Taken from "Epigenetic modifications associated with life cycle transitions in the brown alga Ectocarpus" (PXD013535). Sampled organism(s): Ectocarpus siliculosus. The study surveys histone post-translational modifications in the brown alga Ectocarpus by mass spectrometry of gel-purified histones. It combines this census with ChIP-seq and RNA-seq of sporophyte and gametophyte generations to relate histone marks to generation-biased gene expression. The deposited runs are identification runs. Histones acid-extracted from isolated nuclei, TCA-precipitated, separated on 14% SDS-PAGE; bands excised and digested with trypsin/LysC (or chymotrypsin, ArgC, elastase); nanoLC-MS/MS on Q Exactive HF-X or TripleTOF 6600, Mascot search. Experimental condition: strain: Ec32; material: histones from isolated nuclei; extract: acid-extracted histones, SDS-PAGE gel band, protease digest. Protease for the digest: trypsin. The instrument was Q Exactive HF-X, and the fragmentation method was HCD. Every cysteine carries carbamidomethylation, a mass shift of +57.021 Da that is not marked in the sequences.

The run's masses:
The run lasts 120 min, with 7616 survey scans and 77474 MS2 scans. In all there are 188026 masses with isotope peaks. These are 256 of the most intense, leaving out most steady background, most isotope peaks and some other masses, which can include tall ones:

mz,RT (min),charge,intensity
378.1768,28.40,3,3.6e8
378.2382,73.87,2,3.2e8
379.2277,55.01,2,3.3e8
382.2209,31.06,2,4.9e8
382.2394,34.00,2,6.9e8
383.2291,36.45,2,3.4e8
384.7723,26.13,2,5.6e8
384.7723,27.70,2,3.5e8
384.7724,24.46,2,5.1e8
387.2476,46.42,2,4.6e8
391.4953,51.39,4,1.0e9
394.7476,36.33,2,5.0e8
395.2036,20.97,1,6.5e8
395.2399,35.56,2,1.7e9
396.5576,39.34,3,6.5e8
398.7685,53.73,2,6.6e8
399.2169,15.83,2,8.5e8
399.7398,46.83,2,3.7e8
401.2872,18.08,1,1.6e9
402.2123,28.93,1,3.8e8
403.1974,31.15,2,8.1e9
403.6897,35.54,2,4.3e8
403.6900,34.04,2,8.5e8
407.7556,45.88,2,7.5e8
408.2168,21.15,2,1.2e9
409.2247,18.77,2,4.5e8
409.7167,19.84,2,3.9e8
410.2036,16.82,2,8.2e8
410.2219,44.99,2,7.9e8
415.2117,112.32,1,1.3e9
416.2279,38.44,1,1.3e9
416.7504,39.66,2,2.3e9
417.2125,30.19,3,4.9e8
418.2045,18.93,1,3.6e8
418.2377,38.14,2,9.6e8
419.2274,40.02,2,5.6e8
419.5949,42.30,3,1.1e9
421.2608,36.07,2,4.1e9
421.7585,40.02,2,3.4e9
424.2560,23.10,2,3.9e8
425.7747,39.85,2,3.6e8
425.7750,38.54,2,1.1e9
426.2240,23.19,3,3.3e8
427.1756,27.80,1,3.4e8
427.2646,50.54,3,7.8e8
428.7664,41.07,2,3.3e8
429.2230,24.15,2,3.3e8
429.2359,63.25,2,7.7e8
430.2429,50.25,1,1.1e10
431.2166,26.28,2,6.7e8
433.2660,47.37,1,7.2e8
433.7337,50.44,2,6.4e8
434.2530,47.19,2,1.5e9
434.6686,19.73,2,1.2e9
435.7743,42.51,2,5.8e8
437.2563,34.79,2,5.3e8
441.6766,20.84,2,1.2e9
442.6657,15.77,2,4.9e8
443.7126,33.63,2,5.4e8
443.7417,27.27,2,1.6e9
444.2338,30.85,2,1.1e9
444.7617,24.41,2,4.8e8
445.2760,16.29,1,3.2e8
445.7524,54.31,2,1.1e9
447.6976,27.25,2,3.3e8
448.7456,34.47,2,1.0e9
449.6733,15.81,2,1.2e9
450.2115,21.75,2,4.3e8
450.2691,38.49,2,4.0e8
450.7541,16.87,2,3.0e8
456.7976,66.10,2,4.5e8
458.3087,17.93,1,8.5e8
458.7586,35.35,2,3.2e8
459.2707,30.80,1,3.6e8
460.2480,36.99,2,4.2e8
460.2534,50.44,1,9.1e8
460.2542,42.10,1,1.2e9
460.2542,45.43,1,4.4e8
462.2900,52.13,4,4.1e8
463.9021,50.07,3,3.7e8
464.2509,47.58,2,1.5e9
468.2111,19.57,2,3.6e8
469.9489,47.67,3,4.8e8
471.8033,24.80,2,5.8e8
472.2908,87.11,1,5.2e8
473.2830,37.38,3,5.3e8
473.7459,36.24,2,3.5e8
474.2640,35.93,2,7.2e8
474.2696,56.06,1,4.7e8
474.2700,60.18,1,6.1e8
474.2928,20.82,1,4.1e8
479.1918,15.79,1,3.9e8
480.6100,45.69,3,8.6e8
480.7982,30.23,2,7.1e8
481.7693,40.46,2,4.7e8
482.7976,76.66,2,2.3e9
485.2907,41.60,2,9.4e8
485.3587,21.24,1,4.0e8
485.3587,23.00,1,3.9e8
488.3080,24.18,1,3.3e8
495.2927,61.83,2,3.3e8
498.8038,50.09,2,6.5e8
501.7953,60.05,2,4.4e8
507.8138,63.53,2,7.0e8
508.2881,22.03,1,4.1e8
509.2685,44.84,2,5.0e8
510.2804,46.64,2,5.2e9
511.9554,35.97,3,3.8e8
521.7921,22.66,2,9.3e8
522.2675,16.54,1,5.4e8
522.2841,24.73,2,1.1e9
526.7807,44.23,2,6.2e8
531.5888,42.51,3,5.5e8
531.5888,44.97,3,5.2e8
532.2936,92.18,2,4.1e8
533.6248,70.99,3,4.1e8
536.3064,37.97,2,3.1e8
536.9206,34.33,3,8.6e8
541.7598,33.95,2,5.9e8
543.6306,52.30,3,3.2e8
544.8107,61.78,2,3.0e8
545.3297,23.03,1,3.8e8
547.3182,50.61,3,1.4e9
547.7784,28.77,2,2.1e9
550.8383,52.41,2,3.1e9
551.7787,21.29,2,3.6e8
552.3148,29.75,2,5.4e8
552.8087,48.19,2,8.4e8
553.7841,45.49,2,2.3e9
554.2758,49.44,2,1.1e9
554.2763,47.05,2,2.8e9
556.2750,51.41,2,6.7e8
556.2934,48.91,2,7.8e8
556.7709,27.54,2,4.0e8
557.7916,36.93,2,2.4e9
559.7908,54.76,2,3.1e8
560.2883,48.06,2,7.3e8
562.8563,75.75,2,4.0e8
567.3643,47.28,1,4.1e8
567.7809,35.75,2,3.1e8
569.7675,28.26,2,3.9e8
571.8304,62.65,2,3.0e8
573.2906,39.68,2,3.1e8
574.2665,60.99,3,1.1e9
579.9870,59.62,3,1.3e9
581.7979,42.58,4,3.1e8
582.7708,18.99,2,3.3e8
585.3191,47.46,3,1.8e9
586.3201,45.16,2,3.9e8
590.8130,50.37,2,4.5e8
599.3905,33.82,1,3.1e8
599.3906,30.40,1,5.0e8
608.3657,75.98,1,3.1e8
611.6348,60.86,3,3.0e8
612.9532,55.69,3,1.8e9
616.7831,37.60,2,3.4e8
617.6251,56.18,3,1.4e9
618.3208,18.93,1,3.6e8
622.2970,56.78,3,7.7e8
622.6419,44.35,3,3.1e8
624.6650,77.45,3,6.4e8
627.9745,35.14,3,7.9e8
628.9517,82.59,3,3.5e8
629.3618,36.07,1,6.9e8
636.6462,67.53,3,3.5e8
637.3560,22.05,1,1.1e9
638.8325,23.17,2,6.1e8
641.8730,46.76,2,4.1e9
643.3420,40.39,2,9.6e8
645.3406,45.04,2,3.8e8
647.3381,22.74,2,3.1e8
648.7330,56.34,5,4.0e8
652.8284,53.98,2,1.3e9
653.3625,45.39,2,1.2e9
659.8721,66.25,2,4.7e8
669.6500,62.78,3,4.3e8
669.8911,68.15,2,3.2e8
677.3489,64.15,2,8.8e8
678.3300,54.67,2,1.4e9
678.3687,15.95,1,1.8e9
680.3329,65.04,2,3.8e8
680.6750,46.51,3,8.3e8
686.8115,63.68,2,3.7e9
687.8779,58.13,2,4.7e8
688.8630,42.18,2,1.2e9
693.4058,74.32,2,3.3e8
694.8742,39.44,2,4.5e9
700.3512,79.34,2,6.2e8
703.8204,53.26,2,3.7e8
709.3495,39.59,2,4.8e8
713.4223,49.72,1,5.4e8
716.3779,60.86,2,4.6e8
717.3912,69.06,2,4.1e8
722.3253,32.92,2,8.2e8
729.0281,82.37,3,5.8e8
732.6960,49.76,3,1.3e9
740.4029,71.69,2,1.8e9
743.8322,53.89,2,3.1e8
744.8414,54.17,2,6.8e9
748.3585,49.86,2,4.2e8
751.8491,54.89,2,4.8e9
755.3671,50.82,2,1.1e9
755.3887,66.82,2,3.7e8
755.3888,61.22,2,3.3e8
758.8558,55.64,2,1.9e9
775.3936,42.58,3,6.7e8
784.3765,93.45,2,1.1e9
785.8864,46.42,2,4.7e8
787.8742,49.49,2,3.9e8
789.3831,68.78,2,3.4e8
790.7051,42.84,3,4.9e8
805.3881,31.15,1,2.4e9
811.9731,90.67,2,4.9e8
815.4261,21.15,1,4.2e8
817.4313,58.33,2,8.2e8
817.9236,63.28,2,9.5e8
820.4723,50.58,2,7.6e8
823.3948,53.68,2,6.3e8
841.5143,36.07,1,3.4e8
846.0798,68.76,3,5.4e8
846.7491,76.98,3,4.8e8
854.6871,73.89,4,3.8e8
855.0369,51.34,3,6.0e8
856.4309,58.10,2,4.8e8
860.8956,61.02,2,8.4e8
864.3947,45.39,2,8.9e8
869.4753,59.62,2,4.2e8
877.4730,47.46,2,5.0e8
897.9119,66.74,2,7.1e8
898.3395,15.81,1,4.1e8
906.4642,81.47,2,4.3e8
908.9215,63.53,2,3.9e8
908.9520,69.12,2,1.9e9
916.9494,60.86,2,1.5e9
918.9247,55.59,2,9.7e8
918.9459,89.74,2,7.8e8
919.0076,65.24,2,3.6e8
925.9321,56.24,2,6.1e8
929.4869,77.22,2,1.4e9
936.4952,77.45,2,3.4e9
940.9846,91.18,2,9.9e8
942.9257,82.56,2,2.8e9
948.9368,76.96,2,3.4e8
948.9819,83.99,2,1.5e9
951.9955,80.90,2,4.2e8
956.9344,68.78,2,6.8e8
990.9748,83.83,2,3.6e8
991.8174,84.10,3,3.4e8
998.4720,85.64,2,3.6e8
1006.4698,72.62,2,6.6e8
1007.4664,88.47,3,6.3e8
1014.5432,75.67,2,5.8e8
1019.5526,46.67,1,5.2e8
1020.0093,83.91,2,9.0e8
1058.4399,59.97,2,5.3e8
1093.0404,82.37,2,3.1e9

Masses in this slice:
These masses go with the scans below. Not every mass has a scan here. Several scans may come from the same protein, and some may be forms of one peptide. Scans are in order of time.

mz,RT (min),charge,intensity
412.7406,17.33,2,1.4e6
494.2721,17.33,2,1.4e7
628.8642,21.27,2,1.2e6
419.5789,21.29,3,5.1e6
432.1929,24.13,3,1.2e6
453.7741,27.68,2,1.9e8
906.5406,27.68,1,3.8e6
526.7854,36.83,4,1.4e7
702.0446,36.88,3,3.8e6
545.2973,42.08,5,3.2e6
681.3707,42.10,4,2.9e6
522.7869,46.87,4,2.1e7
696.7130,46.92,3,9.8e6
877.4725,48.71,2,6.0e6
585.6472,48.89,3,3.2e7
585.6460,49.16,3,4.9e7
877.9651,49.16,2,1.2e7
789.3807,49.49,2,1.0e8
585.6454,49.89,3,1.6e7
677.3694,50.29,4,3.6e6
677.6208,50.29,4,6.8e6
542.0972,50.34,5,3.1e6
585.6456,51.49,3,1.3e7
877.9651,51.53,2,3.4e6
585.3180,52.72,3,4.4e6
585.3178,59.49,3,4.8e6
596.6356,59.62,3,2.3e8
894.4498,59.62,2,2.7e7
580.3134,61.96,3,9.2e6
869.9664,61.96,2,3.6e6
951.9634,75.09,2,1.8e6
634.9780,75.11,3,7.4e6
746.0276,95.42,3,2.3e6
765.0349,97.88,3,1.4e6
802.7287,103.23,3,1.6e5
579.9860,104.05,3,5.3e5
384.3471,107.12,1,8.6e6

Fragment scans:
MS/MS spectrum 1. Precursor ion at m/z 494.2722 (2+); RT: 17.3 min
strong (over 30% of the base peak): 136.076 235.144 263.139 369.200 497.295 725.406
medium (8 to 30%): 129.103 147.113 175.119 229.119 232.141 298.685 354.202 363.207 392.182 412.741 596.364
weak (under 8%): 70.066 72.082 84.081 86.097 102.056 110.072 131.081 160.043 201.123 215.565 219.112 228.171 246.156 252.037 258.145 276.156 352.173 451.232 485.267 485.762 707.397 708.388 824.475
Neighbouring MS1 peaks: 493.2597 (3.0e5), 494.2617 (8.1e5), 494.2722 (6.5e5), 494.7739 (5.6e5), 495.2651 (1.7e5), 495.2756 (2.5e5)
Matched peaks:
175.119 → y1
232.141 → y2
369.200 → y3
497.295 → y4
596.364 → y5
298.685 → y5(2+)
725.406 → y6
363.207 → y6(2+)
824.475 → y7
412.741 → y7(2+)
263.139 → b2
392.182 → b3
352.173 → y3-NH3
707.397 → y6-H2O
354.202 → y6-H2O(2+)
235.144 → a2
485.267 → p-H2O(2+)
485.762 → p-NH3(2+)
201.123 → int. VE-CO
228.171 → int. VK
229.119 → int. VE
72.082 → imm V
84.081 → imm K-NH3
102.056 → imm E
110.072 → imm H
136.076 → imm Y
Top hit: YVEVKHGR - 99%

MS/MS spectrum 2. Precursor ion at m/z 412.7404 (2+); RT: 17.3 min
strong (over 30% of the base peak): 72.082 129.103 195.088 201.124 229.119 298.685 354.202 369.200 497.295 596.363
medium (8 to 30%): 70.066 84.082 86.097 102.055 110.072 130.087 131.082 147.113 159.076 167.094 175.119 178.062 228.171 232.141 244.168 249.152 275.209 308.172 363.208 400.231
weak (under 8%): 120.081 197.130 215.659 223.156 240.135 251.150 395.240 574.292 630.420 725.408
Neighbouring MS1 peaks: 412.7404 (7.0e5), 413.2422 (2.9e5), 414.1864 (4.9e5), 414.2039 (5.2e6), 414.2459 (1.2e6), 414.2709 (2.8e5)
Relative to scan 1, this peptide measures about 163.06 Da lighter. The two peak together, so the shorter may have broken off the longer in the ion source. Recurring here: that scan's y1, y2, y3, y4, y5, y5(2+), y6 and y6(2+). Moved by the same mass: scan 1's b3 to 229.119 (b2 here).
Matched peaks:
175.119 → y1
232.141 → y2
369.200 → y3
497.295 → y4
249.152 → y4(2+)
596.363 → y5
298.685 → y5(2+)
725.408 → y6
363.208 → y6(2+)
229.119 → b2
354.202 → y6-H2O(2+)
201.124 → a2
167.094 → int. HG-CO
195.088 → int. HG
228.171 → int. VK
72.082 → imm V
84.082 → imm K-NH3
102.055 → imm E
110.072 → imm H
Top hit: VEVKHGR - 99%

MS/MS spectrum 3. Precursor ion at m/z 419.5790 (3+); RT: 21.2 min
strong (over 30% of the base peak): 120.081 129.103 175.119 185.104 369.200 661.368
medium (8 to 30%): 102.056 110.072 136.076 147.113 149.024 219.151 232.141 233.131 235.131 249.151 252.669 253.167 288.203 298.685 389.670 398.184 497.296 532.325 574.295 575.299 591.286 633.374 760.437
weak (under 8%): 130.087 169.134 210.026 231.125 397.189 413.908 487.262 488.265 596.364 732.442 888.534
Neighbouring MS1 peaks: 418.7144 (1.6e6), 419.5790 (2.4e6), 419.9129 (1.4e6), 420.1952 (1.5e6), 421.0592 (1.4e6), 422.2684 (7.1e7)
Relative to scan 1, this peptide measures about 269.19 Da heavier. Recurring here: that scan's y1, y2, y3, y4, y5 and y5(2+). Moved by the same mass: that scan's b2 to 532.325 (b4 here), b3 to 661.368 (b5 here).
Matched peaks:
175.119 → y1
232.141 → y2
369.200 → y3
185.104 → y3(2+)
497.296 → y4
249.151 → y4(2+)
596.364 → y5
298.685 → y5(2+)
532.325 → b4
661.368 → b5
760.437 → b6
888.534 → b7
253.167 → b2-NH3
633.374 → a5
732.442 → a6
413.908 → p-NH3(3+)
102.056 → imm E
110.072 → imm H
136.076 → imm Y
Top hit: LRYVEVKHGR - 99%

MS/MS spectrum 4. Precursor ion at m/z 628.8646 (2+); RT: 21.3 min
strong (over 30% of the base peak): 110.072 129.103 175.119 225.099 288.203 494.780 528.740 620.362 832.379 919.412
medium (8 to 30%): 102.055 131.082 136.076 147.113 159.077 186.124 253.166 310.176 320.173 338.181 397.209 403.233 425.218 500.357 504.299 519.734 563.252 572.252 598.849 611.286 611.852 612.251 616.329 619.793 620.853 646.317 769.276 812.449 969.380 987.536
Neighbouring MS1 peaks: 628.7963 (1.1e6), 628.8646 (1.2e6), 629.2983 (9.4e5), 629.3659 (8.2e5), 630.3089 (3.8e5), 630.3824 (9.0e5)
Matched peaks:
175.119 → y1
987.536 → y8
253.166 → b2-NH3
504.299 → b8-H2O(2+)
620.362 → p-NH3(2+)
102.055 → imm E
110.072 → imm H
136.076 → imm Y
Top hit: LRYVEVKHGR - 60%
Looks chimeric with: LSHSGEQDDLR, charge 2, m/z 628.80; its peaks: y2 288.203, b3 338.181, y3 403.233, y5 646.317, y7 832.379, y8 919.412

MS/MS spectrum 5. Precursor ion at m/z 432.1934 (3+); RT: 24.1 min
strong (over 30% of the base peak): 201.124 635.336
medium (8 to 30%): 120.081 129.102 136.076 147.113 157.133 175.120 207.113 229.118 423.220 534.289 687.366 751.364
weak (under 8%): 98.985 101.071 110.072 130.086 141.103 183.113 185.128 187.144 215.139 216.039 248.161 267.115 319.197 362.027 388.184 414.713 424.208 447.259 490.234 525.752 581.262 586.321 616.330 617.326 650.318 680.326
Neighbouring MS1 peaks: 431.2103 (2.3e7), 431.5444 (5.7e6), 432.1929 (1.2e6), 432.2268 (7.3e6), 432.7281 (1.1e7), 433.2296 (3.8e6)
Matched peaks:
175.120 → y1
490.234 → y7(2+)
525.752 → y8(2+)
424.208 → y6-NH3(2+)
101.071 → imm Q
120.081 → imm F
Top hit: EDADQERFER - 65%

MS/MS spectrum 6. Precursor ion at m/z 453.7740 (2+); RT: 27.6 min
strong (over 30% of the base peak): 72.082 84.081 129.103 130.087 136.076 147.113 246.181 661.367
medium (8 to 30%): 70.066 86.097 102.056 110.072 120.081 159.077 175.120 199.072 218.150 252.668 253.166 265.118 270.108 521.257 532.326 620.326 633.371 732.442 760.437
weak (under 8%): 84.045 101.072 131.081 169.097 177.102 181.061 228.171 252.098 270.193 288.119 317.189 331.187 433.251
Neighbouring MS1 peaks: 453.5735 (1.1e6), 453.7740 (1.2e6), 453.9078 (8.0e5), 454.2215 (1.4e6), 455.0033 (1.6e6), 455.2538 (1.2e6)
Compared with scan 3, this peptide measures about 350.18 Da lighter. The peaks in common include that scan's b4, b5 and b6. Shifted by that mass: that scan's y4 to 147.113 (y1 here), y5 to 246.181 (y2 here).
Matched peaks:
147.113 → y1
246.181 → y2
270.193 → b2
532.326 → b4
661.367 → b5
331.187 → b5(2+)
760.437 → b6
129.103 → y1-H2O
130.087 → y1-NH3
228.171 → y2-H2O
620.326 → y5-NH3
253.166 → b2-NH3
633.371 → a5
732.442 → a6
72.082 → imm V
84.045 → imm E-H2O
84.081 → imm K-NH3
86.097 → imm L/I
102.056 → imm E
136.076 → imm Y
Top hit: LRYVEVK - 99%

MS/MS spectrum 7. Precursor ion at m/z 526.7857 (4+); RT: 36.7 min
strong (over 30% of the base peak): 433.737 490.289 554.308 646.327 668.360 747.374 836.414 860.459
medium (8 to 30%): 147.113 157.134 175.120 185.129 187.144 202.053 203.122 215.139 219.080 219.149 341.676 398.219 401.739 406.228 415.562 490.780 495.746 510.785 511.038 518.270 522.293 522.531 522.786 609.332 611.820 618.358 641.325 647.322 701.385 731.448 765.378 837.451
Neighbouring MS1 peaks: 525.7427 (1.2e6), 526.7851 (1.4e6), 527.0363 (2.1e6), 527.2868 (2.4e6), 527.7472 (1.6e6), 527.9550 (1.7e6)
Matched peaks:
175.120 → y1
518.270 → y4
646.327 → y5
747.374 → y6
860.459 → y7
341.676 → b6(2+)
398.219 → b7(2+)
433.737 → b8(2+)
554.308 → b11(2+)
415.562 → b12(3+)
510.785 → p-CH4SO(4+)
522.531 → p-NH3(4+)
157.134 → int. IA-CO
185.129 → int. IA
187.144 → int. LT-CO
215.139 → int. LT
219.080 → int. AM(ox)
511.038 → p-CH4SO(4+) iso1
522.786 → p-NH3(4+) iso1
Top hit: HGRIAM(ox)LAIAGHLTQQNTR - 99%

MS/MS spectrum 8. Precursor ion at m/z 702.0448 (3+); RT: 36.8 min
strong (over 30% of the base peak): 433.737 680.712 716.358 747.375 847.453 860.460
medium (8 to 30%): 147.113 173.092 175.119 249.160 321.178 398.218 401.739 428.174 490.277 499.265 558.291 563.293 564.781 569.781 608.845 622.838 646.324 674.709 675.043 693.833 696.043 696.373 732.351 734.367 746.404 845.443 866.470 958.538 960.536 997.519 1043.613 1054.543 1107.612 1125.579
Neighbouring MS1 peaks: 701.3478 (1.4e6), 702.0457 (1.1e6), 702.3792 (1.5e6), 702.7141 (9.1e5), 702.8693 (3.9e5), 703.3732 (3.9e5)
The same neutral mass as scan 7, in a different charge state and at about the same time. Recurring here: that scan's b7(2+), b8(2+), y1, y5, y6 and y7.
Matched peaks:
175.119 → y1
646.324 → y5
747.375 → y6
860.460 → y7
997.519 → y8
499.265 → y8(2+)
1054.543 → y9
1125.579 → y10
563.293 → y10(2+)
398.218 → b7(2+)
866.470 → b8
433.737 → b8(2+)
490.277 → b9(2+)
1107.612 → b11
622.838 → b12(2+)
1043.613 → b11-CH4SO
680.712 → p-CH4SO(3+)
696.043 → p-H2O(3+)
696.373 → p-NH3(3+)
Top hit: HGRIAM(ox)LAIAGHLTQQNTR - 99%

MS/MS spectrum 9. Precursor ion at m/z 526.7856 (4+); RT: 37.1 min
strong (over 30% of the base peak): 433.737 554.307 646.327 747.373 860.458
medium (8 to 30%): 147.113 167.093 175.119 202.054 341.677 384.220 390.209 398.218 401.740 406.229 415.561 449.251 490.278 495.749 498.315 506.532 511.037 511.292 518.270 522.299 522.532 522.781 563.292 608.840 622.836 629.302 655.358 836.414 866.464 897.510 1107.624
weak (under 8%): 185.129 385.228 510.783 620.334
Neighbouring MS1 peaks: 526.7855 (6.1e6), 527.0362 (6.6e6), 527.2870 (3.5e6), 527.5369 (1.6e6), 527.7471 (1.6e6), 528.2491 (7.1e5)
The same precursor as scan 7 and at about the same time. Shared peaks include scan 7's b8(2+), b11(2+), b12(3+), y1, y4, y5, y6 and y7.
Matched peaks:
175.119 → y1
390.209 → y3
518.270 → y4
646.327 → y5
747.373 → y6
860.458 → y7
563.292 → y10(2+)
655.358 → y12(2+)
341.677 → b6(2+)
398.218 → b7(2+)
866.464 → b8
433.737 → b8(2+)
490.278 → b9(2+)
554.307 → b11(2+)
622.836 → b12(2+)
415.561 → b12(3+)
629.302 → y5-NH3
167.093 → a2
510.783 → p-CH4SO(4+)
522.532 → p-NH3(4+)
185.129 → int. IA
511.037 → p-CH4SO(4+) iso1
511.292 → p-CH4SO(4+) iso2
522.781 → p-NH3(4+) iso1
Top hit: HGRIAM(ox)LAIAGHLTQQNTR - 99%

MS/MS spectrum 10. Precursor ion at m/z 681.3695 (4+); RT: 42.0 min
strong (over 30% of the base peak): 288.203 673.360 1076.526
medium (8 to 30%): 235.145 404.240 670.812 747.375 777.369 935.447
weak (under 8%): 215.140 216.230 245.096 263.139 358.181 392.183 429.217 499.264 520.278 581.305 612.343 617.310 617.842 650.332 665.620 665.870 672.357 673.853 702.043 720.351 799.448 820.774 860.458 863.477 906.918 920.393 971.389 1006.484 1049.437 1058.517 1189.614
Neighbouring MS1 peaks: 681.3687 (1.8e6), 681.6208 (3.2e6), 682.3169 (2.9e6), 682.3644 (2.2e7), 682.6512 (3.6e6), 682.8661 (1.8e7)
Compared with scan 7, the neutral mass is about 618.34 Da heavier. Shared peaks include that scan's y6 and y7. Moved by the same mass, divided by the ion's charge: that scan's b11(2+) to 863.477 (b16(2+) here).
Matched peaks:
747.375 → y6
860.458 → y7
499.264 → y8(2+)
702.043 → y19(3+)
820.774 → y22(3+)
263.139 → b2
392.183 → b3
799.448 → b14(2+)
863.477 → b16(2+)
235.145 → a2
Top hit: YVEVKHGRIAM(ox)LAIAGHLTQQNTR - 90%

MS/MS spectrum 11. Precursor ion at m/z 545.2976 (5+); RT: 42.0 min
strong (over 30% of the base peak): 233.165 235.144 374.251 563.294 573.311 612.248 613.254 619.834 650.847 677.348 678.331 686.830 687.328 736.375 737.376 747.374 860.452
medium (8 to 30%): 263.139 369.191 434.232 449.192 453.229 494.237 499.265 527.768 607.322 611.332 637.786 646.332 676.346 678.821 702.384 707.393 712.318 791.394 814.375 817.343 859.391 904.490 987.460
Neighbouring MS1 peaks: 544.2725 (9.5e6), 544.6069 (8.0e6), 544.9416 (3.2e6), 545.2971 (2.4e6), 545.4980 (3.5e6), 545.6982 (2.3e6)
Same neutral mass as scan 10, at another charge and at about the same time. The peaks in common include scan 10's b2, y6, y7 and y8(2+).
Matched peaks:
646.332 → y5
747.374 → y6
860.452 → y7
499.265 → y8(2+)
527.768 → y9(2+)
563.294 → y10(2+)
619.834 → y11(2+)
263.139 → b2
650.847 → b11(2+)
434.232 → b11(3+)
707.393 → b12(2+)
611.332 → y11-NH3(2+)
235.144 → a2
Top hit: YVEVKHGRIAM(ox)LAIAGHLTQQNTR - 90%

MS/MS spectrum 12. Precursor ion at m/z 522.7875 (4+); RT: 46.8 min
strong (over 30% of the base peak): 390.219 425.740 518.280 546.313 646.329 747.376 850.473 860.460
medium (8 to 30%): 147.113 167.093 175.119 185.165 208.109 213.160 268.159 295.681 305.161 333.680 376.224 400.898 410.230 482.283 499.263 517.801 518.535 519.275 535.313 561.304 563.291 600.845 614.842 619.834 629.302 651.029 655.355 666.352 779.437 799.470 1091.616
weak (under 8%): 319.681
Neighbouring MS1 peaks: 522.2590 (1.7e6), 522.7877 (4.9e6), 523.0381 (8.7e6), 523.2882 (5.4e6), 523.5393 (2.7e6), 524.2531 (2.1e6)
Relative to scan 8, the neutral mass is about 15.99 Da lighter. Recurring here: that scan's y1, y5, y6, y7, y8(2+) and y10(2+). Shifted by that mass, divided by the ion's charge: scan 8's b7(2+) to 390.219, b8 to 850.473, b8(2+) to 425.740, b9(2+) to 482.283, b11 to 1091.616.
Matched peaks:
175.119 → y1
646.329 → y5
747.376 → y6
860.460 → y7
499.263 → y8(2+)
563.291 → y10(2+)
619.834 → y11(2+)
655.355 → y12(2+)
651.029 → y18(3+)
535.313 → b5
268.159 → b5(2+)
666.352 → b6
333.680 → b6(2+)
779.437 → b7
390.219 → b7(2+)
850.473 → b8
425.740 → b8(2+)
482.283 → b9(2+)
517.801 → b10(2+)
1091.616 → b11
546.313 → b11(2+)
614.842 → b12(2+)
410.230 → b12(3+)
629.302 → y5-NH3
167.093 → a2
518.280 → p-H2O(4+)
518.535 → p-NH3(4+)
Top hit: HGRIAMLAIAGHLTQQNTR - 99%

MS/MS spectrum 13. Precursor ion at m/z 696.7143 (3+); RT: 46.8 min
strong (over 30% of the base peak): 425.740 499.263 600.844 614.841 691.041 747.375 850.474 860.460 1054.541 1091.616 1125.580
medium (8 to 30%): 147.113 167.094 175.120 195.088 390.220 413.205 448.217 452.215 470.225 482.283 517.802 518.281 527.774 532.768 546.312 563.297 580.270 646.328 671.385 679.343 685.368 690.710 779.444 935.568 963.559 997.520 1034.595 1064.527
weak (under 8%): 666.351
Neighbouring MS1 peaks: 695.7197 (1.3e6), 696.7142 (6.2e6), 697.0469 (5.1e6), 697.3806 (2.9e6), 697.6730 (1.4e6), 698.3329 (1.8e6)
Same neutral mass as scan 12, in a different charge state and at about the same time. Shared peaks include that scan's b11(2+), b12(2+), y1, y5, y6, y7, y8(2+) and y10(2+).
Matched peaks:
175.120 → y1
646.328 → y5
747.375 → y6
860.460 → y7
997.520 → y8
499.263 → y8(2+)
1054.541 → y9
527.774 → y9(2+)
1125.580 → y10
563.297 → y10(2+)
195.088 → b2
666.351 → b6
779.444 → b7
390.220 → b7(2+)
850.474 → b8
425.740 → b8(2+)
963.559 → b9
482.283 → b9(2+)
1034.595 → b10
517.802 → b10(2+)
1091.616 → b11
546.312 → b11(2+)
614.841 → b12(2+)
671.385 → b13(2+)
518.281 → b5-NH3
167.094 → a2
935.568 → a9
690.710 → p-H2O(3+)
691.041 → p-NH3(3+)
Top hit: HGRIAMLAIAGHLTQQNTR - 99%

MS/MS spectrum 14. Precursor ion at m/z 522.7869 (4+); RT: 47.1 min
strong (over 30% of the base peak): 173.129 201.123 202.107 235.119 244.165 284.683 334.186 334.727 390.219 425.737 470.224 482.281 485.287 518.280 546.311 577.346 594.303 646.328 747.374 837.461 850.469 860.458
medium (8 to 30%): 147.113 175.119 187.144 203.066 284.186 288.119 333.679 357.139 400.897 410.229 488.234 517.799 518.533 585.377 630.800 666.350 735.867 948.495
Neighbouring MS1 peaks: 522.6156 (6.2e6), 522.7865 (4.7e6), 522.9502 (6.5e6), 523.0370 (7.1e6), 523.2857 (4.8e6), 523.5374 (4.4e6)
The same precursor as scan 12 and at about the same time. Recurring here: scan 12's b9(2+), b10(2+), b11(2+), b12(3+), y1, y5, y6 and y7.
Matched peaks:
175.119 → y1
646.328 → y5
747.374 → y6
860.458 → y7
666.350 → b6
333.679 → b6(2+)
390.219 → b7(2+)
850.469 → b8
425.737 → b8(2+)
482.281 → b9(2+)
517.799 → b10(2+)
546.311 → b11(2+)
410.229 → b12(3+)
948.495 → b18-H2O(2+)
518.280 → p-H2O(4+)
518.533 → p-NH3(4+)
Top hit: HGRIAMLAIAGHLTQQNTR - 99%

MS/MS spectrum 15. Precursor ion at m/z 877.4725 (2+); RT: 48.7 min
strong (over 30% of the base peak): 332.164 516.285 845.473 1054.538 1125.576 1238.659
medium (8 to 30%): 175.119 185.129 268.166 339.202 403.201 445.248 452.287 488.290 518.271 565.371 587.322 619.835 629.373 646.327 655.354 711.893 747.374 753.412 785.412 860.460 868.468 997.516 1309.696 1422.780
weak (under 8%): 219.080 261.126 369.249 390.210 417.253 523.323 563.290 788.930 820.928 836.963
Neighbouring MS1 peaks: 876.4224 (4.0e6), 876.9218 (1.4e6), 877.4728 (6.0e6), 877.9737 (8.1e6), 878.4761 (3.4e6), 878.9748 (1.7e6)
Compared with scan 8, the neutral mass is about 350.18 Da lighter. Shared peaks include scan 8's y1, y5, y6, y7, y8, y9, y10 and y10(2+). Moved by the same mass: scan 8's b8 to 516.285 (b5 here).
Matched peaks:
175.119 → y1
390.210 → y3
518.271 → y4
646.327 → y5
747.374 → y6
860.460 → y7
997.516 → y8
1054.538 → y9
1125.576 → y10
563.290 → y10(2+)
1238.659 → y11
619.835 → y11(2+)
1309.696 → y12
655.354 → y12(2+)
1422.780 → y13
711.893 → y13(2+)
785.412 → y14(2+)
820.928 → y15(2+)
185.129 → b2
332.164 → b3
445.248 → b4
516.285 → b5
629.373 → b6
753.412 → y14-CH4SO(2+)
788.930 → y15-CH4SO(2+)
268.166 → b3-CH4SO
452.287 → b5-CH4SO
565.371 → b6-CH4SO
417.253 → a4
488.290 → a5
845.473 → p-CH4SO(2+)
868.468 → p-H2O(2+)
219.080 → int. AM(ox)
261.126 → int. M(ox)L
369.249 → int. LAIA
403.201 → int. AM(ox)LA
Top hit: IAM(ox)LAIAGHLTQQNTR - 99%

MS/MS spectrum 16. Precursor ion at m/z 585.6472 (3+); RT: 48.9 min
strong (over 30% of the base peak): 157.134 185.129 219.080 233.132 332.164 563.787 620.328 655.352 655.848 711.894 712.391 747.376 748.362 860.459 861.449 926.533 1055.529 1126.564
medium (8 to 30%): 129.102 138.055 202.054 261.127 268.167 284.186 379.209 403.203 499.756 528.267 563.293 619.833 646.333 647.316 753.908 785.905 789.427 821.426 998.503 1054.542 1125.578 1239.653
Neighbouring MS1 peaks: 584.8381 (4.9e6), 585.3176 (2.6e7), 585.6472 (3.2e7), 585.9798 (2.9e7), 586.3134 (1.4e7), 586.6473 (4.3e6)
Matched peaks:
647.316 → y5
748.362 → y6
861.449 → y7
998.503 → y8
499.756 → y8(2+)
1055.529 → y9
528.267 → y9(2+)
1126.564 → y10
563.787 → y10(2+)
1239.653 → y11
620.328 → y11(2+)
655.848 → y12(2+)
712.391 → y13(2+)
785.905 → y14(2+)
821.426 → y15(2+)
185.129 → b2
332.164 → b3
753.908 → y14-CH4SO(2+)
789.427 → y15-CH4SO(2+)
268.167 → b3-CH4SO
157.134 → a2
219.080 → int. AM(ox)
233.132 → int. M(ox)L-CO
261.127 → int. M(ox)L
379.209 → int. IAGH
403.203 → int. AM(ox)LA
Top hit: IAM(ox)LAIAGHLTQ(deam)QNTR - 40% / IAM(ox)LAIAGHLTQQ(deam)NTR - 35% / IAM(ox)LAIAGHLTQQN(deam)TR - 15%
The fragments leave the site open.

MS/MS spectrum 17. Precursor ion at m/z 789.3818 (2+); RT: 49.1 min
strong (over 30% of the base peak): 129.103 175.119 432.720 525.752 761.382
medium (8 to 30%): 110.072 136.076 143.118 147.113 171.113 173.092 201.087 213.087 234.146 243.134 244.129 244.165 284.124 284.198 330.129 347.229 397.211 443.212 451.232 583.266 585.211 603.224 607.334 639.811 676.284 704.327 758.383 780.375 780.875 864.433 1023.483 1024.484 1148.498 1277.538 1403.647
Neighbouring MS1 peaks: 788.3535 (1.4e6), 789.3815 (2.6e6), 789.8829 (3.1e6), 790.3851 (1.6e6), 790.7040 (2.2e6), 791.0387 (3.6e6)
Matched peaks:
175.119 → y1
451.232 → y3
607.334 → y4
864.433 → y6
432.720 → y6(2+)
525.752 → y8(2+)
583.266 → y9(2+)
704.327 → y11(2+)
171.113 → b2
284.198 → b3
1403.647 → b12
1148.498 → y9-NH3
1277.538 → y10-NH3
143.118 → a2
780.375 → p-H2O(2+)
780.875 → p-NH3(2+)
243.134 → int. LE
Top hit: GLLEDADQERFER - 99%

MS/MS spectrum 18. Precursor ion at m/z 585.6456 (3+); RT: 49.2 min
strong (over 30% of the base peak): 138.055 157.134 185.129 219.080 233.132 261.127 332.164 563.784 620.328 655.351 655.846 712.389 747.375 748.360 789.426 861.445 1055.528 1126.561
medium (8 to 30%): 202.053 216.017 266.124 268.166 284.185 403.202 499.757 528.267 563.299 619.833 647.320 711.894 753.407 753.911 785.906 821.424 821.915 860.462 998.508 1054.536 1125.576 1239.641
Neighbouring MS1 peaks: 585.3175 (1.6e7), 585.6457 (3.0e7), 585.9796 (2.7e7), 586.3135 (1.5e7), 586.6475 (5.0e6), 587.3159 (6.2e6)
Matched peaks:
748.360 → y6
861.445 → y7
998.508 → y8
499.757 → y8(2+)
1055.528 → y9
528.267 → y9(2+)
1126.561 → y10
563.784 → y10(2+)
1239.641 → y11
620.328 → y11(2+)
655.846 → y12(2+)
712.389 → y13(2+)
785.906 → y14(2+)
821.424 → y15(2+)
185.129 → b2
332.164 → b3
753.911 → y14-CH4SO(2+)
789.426 → y15-CH4SO(2+)
268.166 → b3-CH4SO
157.134 → a2
219.080 → int. AM(ox)
233.132 → int. M(ox)L-CO
261.127 → int. M(ox)L
266.124 → int. AGH
403.202 → int. AM(ox)LA
Top hit: IAM(ox)LAIAGHLTQ(deam)QNTR - 40% / IAM(ox)LAIAGHLTQQ(deam)NTR - 35% / IAM(ox)LAIAGHLTQQN(deam)TR - 20%
The fragments leave the site open.

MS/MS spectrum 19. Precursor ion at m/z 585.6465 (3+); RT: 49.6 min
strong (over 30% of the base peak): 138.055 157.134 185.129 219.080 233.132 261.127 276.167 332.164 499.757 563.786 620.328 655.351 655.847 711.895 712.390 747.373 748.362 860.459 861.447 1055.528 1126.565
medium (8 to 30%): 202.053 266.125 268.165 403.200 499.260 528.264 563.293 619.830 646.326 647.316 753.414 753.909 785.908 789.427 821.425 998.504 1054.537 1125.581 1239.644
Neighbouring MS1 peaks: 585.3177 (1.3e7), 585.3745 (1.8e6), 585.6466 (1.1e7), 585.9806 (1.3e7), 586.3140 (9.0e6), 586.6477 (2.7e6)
Compared with scan 15, the neutral mass is about 0.99 Da heavier. Recurring here: scan 15's b2 and b3. Moved by the same mass: scan 15's y5 to 647.316, y6 to 748.362, y7 to 861.447, y8 to 998.504, y9 to 1055.528.
Matched peaks:
276.167 → y2
647.316 → y5
748.362 → y6
861.447 → y7
998.504 → y8
499.757 → y8(2+)
1055.528 → y9
528.264 → y9(2+)
1126.565 → y10
563.786 → y10(2+)
1239.644 → y11
620.328 → y11(2+)
655.847 → y12(2+)
712.390 → y13(2+)
785.908 → y14(2+)
821.425 → y15(2+)
185.129 → b2
332.164 → b3
753.909 → y14-CH4SO(2+)
789.427 → y15-CH4SO(2+)
268.165 → b3-CH4SO
157.134 → a2
219.080 → int. AM(ox)
233.132 → int. M(ox)L-CO
261.127 → int. M(ox)L
266.125 → int. AGH
403.200 → int. AM(ox)LA
Top hit: IAM(ox)LAIAGHLTQQN(deam)TR - 85% / IAM(ox)LAIAGHLTQ(deam)QNTR - 5% / IAM(ox)LAIAGHLTQQ(deam)NTR - 5%
The fragments leave the site open.

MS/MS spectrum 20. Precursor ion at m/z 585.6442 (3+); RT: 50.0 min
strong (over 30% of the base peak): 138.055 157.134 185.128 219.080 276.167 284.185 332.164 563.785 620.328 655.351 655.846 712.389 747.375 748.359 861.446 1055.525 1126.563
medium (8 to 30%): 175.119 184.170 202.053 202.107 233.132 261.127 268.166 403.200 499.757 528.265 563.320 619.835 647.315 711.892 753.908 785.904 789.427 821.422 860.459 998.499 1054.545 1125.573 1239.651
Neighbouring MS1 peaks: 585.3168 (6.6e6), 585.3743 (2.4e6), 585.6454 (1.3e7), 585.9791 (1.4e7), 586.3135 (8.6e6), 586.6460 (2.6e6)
The same precursor as scan 19 and at about the same time. Recurring here: that scan's y10, y10(2+), y11, y11(2+), y12(2+), y13(2+), y14(2+) and y15(2+).
Matched peaks:
175.119 → y1
276.167 → y2
647.315 → y5
748.359 → y6
861.446 → y7
998.499 → y8
499.757 → y8(2+)
1055.525 → y9
528.265 → y9(2+)
1126.563 → y10
563.785 → y10(2+)
1239.651 → y11
620.328 → y11(2+)
655.846 → y12(2+)
712.389 → y13(2+)
785.904 → y14(2+)
821.422 → y15(2+)
185.128 → b2
332.164 → b3
753.908 → y14-CH4SO(2+)
789.427 → y15-CH4SO(2+)
268.166 → b3-CH4SO
157.134 → a2
219.080 → int. AM(ox)
233.132 → int. M(ox)L-CO
261.127 → int. M(ox)L
403.200 → int. AM(ox)LA
Top hit: IAM(ox)LAIAGHLTQQN(deam)TR - 85% / IAM(ox)LAIAGHLTQ(deam)QNTR - 5% / IAM(ox)LAIAGHLTQQ(deam)NTR - 5%
The fragments leave the site open.

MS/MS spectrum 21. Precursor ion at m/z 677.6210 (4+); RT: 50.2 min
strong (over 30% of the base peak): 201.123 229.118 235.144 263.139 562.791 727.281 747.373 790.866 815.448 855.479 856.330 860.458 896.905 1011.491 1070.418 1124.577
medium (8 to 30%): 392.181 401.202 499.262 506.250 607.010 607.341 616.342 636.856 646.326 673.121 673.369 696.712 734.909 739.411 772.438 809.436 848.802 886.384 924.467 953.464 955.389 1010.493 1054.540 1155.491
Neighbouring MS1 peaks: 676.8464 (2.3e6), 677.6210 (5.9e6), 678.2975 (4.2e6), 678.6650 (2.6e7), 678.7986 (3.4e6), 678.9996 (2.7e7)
Matched peaks:
646.326 → y5
747.373 → y6
860.458 → y7
499.262 → y8(2+)
1054.540 → y9
696.712 → y19(3+)
739.411 → y20(3+)
772.438 → y21(3+)
815.448 → y22(3+)
263.139 → b2
392.181 → b3
734.909 → b13(2+)
855.479 → b16(2+)
616.342 → b17(3+)
235.144 → a2
673.121 → p-NH3(4+)
201.123 → int. VE-CO
229.118 → int. VE
673.369 → p-NH3(4+) iso1
Top hit: YVEVKHGRIAMLAIAGHLTQQNTR selected as M+1 - 90%

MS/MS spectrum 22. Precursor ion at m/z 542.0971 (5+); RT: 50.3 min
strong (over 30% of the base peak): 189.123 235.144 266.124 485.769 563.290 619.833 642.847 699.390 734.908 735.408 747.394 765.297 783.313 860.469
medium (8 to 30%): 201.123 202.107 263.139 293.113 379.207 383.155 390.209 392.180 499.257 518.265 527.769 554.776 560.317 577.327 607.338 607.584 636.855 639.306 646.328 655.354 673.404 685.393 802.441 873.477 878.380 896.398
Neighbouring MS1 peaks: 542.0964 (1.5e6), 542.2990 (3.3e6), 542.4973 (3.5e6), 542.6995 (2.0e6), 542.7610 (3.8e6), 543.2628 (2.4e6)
Compared with scan 10, the neutral mass is about 16.00 Da lighter. Shared peaks include that scan's b2, b3 and y8(2+).
Matched peaks:
390.209 → y3
518.265 → y4
646.328 → y5
499.257 → y8(2+)
527.769 → y9(2+)
563.290 → y10(2+)
619.833 → y11(2+)
655.354 → y12(2+)
263.139 → b2
392.180 → b3
577.327 → b10(2+)
642.847 → b11(2+)
699.390 → b12(2+)
734.908 → b13(2+)
554.776 → y10-NH3(2+)
235.144 → a2
266.124 → int. AGH
379.207 → int. IAGH
735.408 → b13(2+) iso1
Top hit: YVEVKHGRIAMLAIAGHLTQQNTR - 99%

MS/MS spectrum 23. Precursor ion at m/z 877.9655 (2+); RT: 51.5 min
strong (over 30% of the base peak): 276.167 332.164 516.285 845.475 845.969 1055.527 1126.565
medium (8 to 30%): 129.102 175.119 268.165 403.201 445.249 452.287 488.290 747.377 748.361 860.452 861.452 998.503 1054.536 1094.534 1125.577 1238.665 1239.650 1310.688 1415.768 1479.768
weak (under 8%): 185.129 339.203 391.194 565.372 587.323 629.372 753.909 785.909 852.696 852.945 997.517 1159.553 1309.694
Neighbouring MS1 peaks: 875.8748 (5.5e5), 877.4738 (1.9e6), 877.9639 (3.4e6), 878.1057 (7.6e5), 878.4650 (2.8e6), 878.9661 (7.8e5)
The same neutral mass as scan 19, at another charge, but 2 min later. Shared peaks include that scan's y2, y6, y7, y8, y9, y10, y11 and y14(2+).
Matched peaks:
175.119 → y1
276.167 → y2
391.194 → y3
748.361 → y6
861.452 → y7
998.503 → y8
1055.527 → y9
1126.565 → y10
1239.650 → y11
1310.688 → y12
785.909 → y14(2+)
185.129 → b2
332.164 → b3
445.249 → b4
516.285 → b5
629.372 → b6
1479.768 → b14
753.909 → y14-CH4SO(2+)
268.165 → b3-CH4SO
452.287 → b5-CH4SO
565.372 → b6-CH4SO
1415.768 → b14-CH4SO
488.290 → a5
845.969 → p-CH4SO(2+)
403.201 → int. AM(ox)LA
Top hit: IAM(ox)LAIAGHLTQQN(deam)TR - 99%

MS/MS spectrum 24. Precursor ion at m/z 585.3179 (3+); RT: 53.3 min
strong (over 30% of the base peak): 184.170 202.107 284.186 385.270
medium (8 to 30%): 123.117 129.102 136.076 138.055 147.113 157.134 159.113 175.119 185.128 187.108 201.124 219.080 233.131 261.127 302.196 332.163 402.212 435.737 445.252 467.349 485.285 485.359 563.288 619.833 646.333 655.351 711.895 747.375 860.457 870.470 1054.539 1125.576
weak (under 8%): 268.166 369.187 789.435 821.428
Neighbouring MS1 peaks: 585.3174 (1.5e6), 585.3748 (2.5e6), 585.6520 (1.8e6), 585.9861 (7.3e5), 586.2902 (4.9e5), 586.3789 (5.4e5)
The same neutral mass as scan 15, at another charge, but 5 min later. Recurring here: that scan's y6, y7, y9, y10, y10(2+), y11(2+), y12(2+) and y13(2+).
Matched peaks:
175.119 → y1
646.333 → y5
747.375 → y6
860.457 → y7
1054.539 → y9
1125.576 → y10
563.288 → y10(2+)
619.833 → y11(2+)
655.351 → y12(2+)
711.895 → y13(2+)
185.128 → b2
332.163 → b3
445.252 → b4
268.166 → b3-CH4SO
157.134 → a2
Top hit: IAM(ox)LAIAGHLTQQNTR - 99%

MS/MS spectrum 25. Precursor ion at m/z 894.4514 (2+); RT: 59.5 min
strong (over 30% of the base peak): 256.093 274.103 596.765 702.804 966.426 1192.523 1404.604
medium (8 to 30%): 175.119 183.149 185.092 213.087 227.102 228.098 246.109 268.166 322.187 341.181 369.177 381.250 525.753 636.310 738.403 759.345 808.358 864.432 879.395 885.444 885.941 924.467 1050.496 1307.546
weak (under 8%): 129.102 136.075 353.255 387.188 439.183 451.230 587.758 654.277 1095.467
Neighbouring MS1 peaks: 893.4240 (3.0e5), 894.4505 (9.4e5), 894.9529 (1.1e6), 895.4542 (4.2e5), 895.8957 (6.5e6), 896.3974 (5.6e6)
Compared with scan 17, this peptide measures about 210.14 Da heavier. The peaks in common include that scan's y1, y3, y6 and y8(2+). Moved by the same mass: scan 17's b2 to 381.250 (b4 here).
Matched peaks:
175.119 → y1
451.230 → y3
864.432 → y6
1050.496 → y8
525.753 → y8(2+)
268.166 → b3
381.250 → b4
738.403 → b7
924.467 → b9
183.149 → a2
353.255 → a4
885.444 → p-H2O(2+)
885.941 → p-NH3(2+)
Top hit: PLGLLEDADQERFER - 85%

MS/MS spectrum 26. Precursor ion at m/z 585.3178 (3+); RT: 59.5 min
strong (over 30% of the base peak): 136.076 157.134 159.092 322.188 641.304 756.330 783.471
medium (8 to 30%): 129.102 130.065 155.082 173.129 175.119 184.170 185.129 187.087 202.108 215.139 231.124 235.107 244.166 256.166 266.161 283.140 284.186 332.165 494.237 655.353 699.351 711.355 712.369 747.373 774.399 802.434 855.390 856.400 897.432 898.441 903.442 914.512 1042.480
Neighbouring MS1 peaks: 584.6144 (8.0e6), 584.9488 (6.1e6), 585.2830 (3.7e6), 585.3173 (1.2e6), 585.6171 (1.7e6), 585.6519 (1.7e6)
The same precursor as scan 24, but 6 min later. Recurring here: scan 24's b2, b3, y1, y6 and y12(2+).
Matched peaks:
175.119 → y1
747.373 → y6
655.353 → y12(2+)
185.129 → b2
332.165 → b3
157.134 → a2
Top hit: IAM(ox)LAIAGHLTQQNTR - 90%
Looks chimeric with: KHPNAYWVDFGDFR, charge 3, m/z 584.61; its peaks: b2 266.161, y2 322.188, y4 494.237, y5 641.304, b6 711.355, y6 756.330, b7 897.432

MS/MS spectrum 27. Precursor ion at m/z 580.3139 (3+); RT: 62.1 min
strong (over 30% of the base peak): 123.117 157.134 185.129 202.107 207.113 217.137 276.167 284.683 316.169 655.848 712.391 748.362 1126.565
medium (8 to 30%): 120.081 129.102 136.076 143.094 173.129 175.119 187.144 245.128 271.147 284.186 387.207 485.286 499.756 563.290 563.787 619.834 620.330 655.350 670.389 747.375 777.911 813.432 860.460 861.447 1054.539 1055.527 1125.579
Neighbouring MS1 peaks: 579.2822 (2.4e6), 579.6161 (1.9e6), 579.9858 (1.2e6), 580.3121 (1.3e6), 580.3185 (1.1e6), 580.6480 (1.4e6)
Against scan 20, the neutral mass is about 15.99 Da lighter. The peaks in common include that scan's y7, y8(2+), y9, y10, y10(2+), y11(2+), y12(2+) and y13(2+). Moved by the same mass, divided by the ion's charge: scan 20's b3 to 316.169, y14(2+) to 777.911, y15(2+) to 813.432.
Matched peaks:
175.119 → y1
276.167 → y2
748.362 → y6
861.447 → y7
499.756 → y8(2+)
1055.527 → y9
1126.565 → y10
563.787 → y10(2+)
620.330 → y11(2+)
655.848 → y12(2+)
712.391 → y13(2+)
777.911 → y14(2+)
813.432 → y15(2+)
185.129 → b2
316.169 → b3
157.134 → a2
387.207 → int. AMLA
Top hit: IAMLAIAGHLTQQN(deam)TR - 90% / IAMLAIAGHLTQQ(deam)NTR - 5%
The fragments leave the site open.

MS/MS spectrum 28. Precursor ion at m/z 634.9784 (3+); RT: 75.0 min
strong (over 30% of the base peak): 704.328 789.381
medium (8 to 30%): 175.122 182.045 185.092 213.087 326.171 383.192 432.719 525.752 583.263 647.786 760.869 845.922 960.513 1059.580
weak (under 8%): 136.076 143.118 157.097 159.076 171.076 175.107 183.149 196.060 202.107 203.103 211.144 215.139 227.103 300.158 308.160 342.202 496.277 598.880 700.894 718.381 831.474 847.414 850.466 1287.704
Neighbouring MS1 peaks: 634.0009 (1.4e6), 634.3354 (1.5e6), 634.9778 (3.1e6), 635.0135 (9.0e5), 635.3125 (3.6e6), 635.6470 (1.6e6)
Compared with scan 25, the neutral mass is about 115.03 Da heavier. The peaks in common include that scan's y8(2+). Shifted by that mass: scan 25's b3 to 383.192 (b4 here), b4 to 496.277 (b5 here).
Matched peaks:
432.719 → y6(2+)
525.752 → y8(2+)
583.263 → y9(2+)
647.786 → y10(2+)
704.328 → y11(2+)
760.869 → y12(2+)
789.381 → y13(2+)
845.922 → y14(2+)
213.087 → b2
326.171 → b3
383.192 → b4
496.277 → b5
308.160 → b3-H2O
185.092 → a2
183.149 → int. PL-CO
211.144 → int. PL
Top hit: DPLGLLEDADQERFER - 99%

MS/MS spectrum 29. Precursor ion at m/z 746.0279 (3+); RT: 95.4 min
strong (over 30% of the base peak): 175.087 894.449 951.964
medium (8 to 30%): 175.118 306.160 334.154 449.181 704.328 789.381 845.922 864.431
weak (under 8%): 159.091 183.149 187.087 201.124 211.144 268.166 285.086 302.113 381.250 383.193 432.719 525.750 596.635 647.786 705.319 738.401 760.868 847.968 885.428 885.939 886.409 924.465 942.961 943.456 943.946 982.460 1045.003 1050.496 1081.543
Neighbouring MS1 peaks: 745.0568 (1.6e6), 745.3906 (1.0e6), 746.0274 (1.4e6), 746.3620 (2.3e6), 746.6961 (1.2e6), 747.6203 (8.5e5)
Compared with scan 28, the neutral mass is about 333.15 Da heavier. Shared peaks include scan 28's y6(2+), y8(2+), y10(2+), y11(2+), y12(2+), y13(2+) and y14(2+).
Matched peaks:
175.118 → y1
864.431 → y6
432.719 → y6(2+)
1050.496 → y8
525.750 → y8(2+)
647.786 → y10(2+)
704.328 → y11(2+)
760.868 → y12(2+)
789.381 → y13(2+)
845.922 → y14(2+)
894.449 → y15(2+)
596.635 → y15(3+)
951.964 → y16(2+)
1045.003 → y17(2+)
334.154 → b2
449.181 → b3
885.939 → y15-NH3(2+)
942.961 → y16-H2O(2+)
943.456 → y16-NH3(2+)
306.160 → a2
183.149 → int. PL-CO
211.144 → int. PL
268.166 → int. PLG
302.113 → int. WD
381.250 → int. PLGL
383.193 → int. DPLG
159.091 → imm W
Top hit: FWDPLGLLEDADQERFER - 99%

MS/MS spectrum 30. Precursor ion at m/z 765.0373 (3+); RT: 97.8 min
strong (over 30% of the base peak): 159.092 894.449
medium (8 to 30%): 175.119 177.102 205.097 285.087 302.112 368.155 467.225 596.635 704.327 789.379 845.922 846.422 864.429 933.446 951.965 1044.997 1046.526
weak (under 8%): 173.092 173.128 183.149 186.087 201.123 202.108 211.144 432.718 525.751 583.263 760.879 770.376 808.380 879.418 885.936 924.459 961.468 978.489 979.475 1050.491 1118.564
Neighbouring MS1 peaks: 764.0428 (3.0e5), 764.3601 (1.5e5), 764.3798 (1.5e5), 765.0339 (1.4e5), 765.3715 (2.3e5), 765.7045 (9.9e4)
Compared with scan 29, this peptide measures about 57.03 Da heavier. Shared peaks include scan 29's y8, y8(2+), y11(2+), y13(2+), y14(2+), y15(2+), y16(2+) and y17(2+).
Matched peaks:
175.119 → y1
864.429 → y6
432.718 → y6(2+)
1050.491 → y8
525.751 → y8(2+)
583.263 → y9(2+)
704.327 → y11(2+)
789.379 → y13(2+)
845.922 → y14(2+)
894.449 → y15(2+)
951.965 → y16(2+)
1044.997 → y17(2+)
205.097 → b2
846.422 → y6-H2O
885.936 → y15-NH3(2+)
177.102 → a2
183.149 → int. PL-CO
211.144 → int. PL
302.112 → int. WD
159.092 → imm W
Top hit: GFWDPLGLLEDADQERFER - 99%

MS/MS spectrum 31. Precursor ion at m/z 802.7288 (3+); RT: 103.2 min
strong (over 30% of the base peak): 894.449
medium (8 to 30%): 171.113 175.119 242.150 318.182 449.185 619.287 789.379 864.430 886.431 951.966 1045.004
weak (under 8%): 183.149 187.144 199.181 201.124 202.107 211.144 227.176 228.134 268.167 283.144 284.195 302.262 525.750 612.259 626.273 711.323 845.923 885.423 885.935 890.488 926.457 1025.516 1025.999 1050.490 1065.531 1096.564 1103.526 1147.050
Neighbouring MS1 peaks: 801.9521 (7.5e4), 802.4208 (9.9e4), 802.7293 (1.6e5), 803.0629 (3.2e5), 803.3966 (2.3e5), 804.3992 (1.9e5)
Compared with scan 30, this peptide measures about 113.07 Da heavier. Recurring here: scan 30's y6, y8, y8(2+), y13(2+), y14(2+), y15(2+), y16(2+) and y17(2+).
Matched peaks:
175.119 → y1
864.430 → y6
1050.490 → y8
525.750 → y8(2+)
789.379 → y13(2+)
845.923 → y14(2+)
894.449 → y15(2+)
951.966 → y16(2+)
1045.004 → y17(2+)
1147.050 → y19(2+)
171.113 → b2
318.182 → b3
619.287 → b5
885.935 → y15-NH3(2+)
183.149 → int. PL-CO
199.181 → int. LL-CO
211.144 → int. PL
227.176 → int. LL
268.167 → int. PLG
284.195 → int. LGL
449.185 → int. FWD
886.431 → y15-NH3(2+) iso1
Top hit: LGFWDPLGLLEDADQERFER - 99%

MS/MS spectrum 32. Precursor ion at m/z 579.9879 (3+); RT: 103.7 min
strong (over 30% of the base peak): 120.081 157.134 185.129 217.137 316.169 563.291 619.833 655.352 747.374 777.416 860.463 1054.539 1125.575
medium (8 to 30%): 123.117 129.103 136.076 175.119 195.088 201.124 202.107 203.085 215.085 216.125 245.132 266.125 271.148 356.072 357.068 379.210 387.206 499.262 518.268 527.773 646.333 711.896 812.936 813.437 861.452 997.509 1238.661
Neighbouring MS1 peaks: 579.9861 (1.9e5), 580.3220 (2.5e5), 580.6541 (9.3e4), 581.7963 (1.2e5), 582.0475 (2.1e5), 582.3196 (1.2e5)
Against scan 27, this peptide measures about 0.98 Da lighter. Shared peaks include that scan's b2, b3 and y1. Moved by the same mass, divided by the ion's charge: scan 27's y6 to 747.374, y7 to 860.463, y8(2+) to 499.262, y9 to 1054.539, y10 to 1125.575.
Matched peaks:
175.119 → y1
518.268 → y4
646.333 → y5
747.374 → y6
860.463 → y7
997.509 → y8
499.262 → y8(2+)
1054.539 → y9
527.773 → y9(2+)
1125.575 → y10
563.291 → y10(2+)
1238.661 → y11
619.833 → y11(2+)
655.352 → y12(2+)
711.896 → y13(2+)
777.416 → y14(2+)
812.936 → y15(2+)
185.129 → b2
316.169 → b3
157.134 → a2
195.088 → int. GH
203.085 → int. AM
217.137 → int. ML-CO
245.132 → int. ML
266.125 → int. AGH
379.210 → int. IAGH
387.206 → int. AMLA
813.437 → y15(2+) iso1
Top hit: IAMLAIAGHLTQQNTR - 99%

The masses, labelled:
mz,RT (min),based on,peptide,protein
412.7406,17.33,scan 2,VEVKHGR,LHCP48
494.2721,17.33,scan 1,YVEVKHGR,LHCP48
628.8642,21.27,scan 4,LRYVEVKHGR (uncertain),"LHCP48, if the peptide is right"
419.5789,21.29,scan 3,LRYVEVKHGR,LHCP48
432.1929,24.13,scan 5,EDADQERFER (uncertain),"LHCP48, if the peptide is right"
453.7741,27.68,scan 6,LRYVEVK,LHCP48
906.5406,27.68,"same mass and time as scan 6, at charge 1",LRYVEVK,LHCP48
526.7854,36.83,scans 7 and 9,HGRIAM(ox)LAIAGHLTQQNTR,LHCP48
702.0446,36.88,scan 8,HGRIAM(ox)LAIAGHLTQQNTR,LHCP48
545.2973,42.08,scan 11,YVEVKHGRIAM(ox)LAIAGHLTQQNTR,LHCP48
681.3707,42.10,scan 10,YVEVKHGRIAM(ox)LAIAGHLTQQNTR,LHCP48
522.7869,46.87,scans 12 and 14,HGRIAMLAIAGHLTQQNTR,LHCP48
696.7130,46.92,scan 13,HGRIAMLAIAGHLTQQNTR,LHCP48
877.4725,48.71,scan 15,IAM(ox)LAIAGHLTQQNTR,LHCP48
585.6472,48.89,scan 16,IAM(ox)LAIAGHLTQ(deam)QNTR (site uncertain),LHCP48
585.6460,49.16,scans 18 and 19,IAM(ox)LAIAGHLTQQN(deam)TR (site uncertain),LHCP48
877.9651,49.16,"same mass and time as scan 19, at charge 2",IAM(ox)LAIAGHLTQQN(deam)TR (site uncertain),LHCP48
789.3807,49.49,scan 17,GLLEDADQERFER,LHCP48
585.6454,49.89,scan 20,IAM(ox)LAIAGHLTQQN(deam)TR (site uncertain),LHCP48
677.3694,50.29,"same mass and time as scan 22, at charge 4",YVEVKHGRIAMLAIAGHLTQQNTR,LHCP48
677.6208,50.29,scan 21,YVEVKHGRIAMLAIAGHLTQQNTR selected as M+1,LHCP48
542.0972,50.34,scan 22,YVEVKHGRIAMLAIAGHLTQQNTR,LHCP48
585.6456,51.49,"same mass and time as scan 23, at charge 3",IAM(ox)LAIAGHLTQQN(deam)TR,LHCP48
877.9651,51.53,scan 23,IAM(ox)LAIAGHLTQQN(deam)TR,LHCP48
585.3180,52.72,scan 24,IAM(ox)LAIAGHLTQQNTR,LHCP48
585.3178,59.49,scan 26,IAM(ox)LAIAGHLTQQNTR,LHCP48
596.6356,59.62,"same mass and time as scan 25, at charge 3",PLGLLEDADQERFER,LHCP48
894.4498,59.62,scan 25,PLGLLEDADQERFER,LHCP48
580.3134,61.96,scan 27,IAMLAIAGHLTQQN(deam)TR (site uncertain),LHCP48
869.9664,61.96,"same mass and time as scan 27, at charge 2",IAMLAIAGHLTQQN(deam)TR (site uncertain),LHCP48
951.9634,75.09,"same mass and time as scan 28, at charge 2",DPLGLLEDADQERFER,LHCP48
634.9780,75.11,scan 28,DPLGLLEDADQERFER,LHCP48
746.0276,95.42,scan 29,FWDPLGLLEDADQERFER,LHCP48
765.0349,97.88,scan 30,GFWDPLGLLEDADQERFER,LHCP48
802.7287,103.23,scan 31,LGFWDPLGLLEDADQERFER,LHCP48
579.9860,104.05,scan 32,IAMLAIAGHLTQQNTR,LHCP48
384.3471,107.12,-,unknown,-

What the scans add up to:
- Scans 1, 2, 3, 6, 7, 8, 9, 10, 11, 12, 13, 14, 15, 16, 17, 18, 19, 20, 21, 22, 23, 24, 25, 26, 27, 28, 29, 30, 31 and 32: 13 peptides of Light harvesting complex protein (LHCP48, D8LNK6). These scans cover residues 52-97 of its 377 residues. Scans 4 and 5 may belong here too.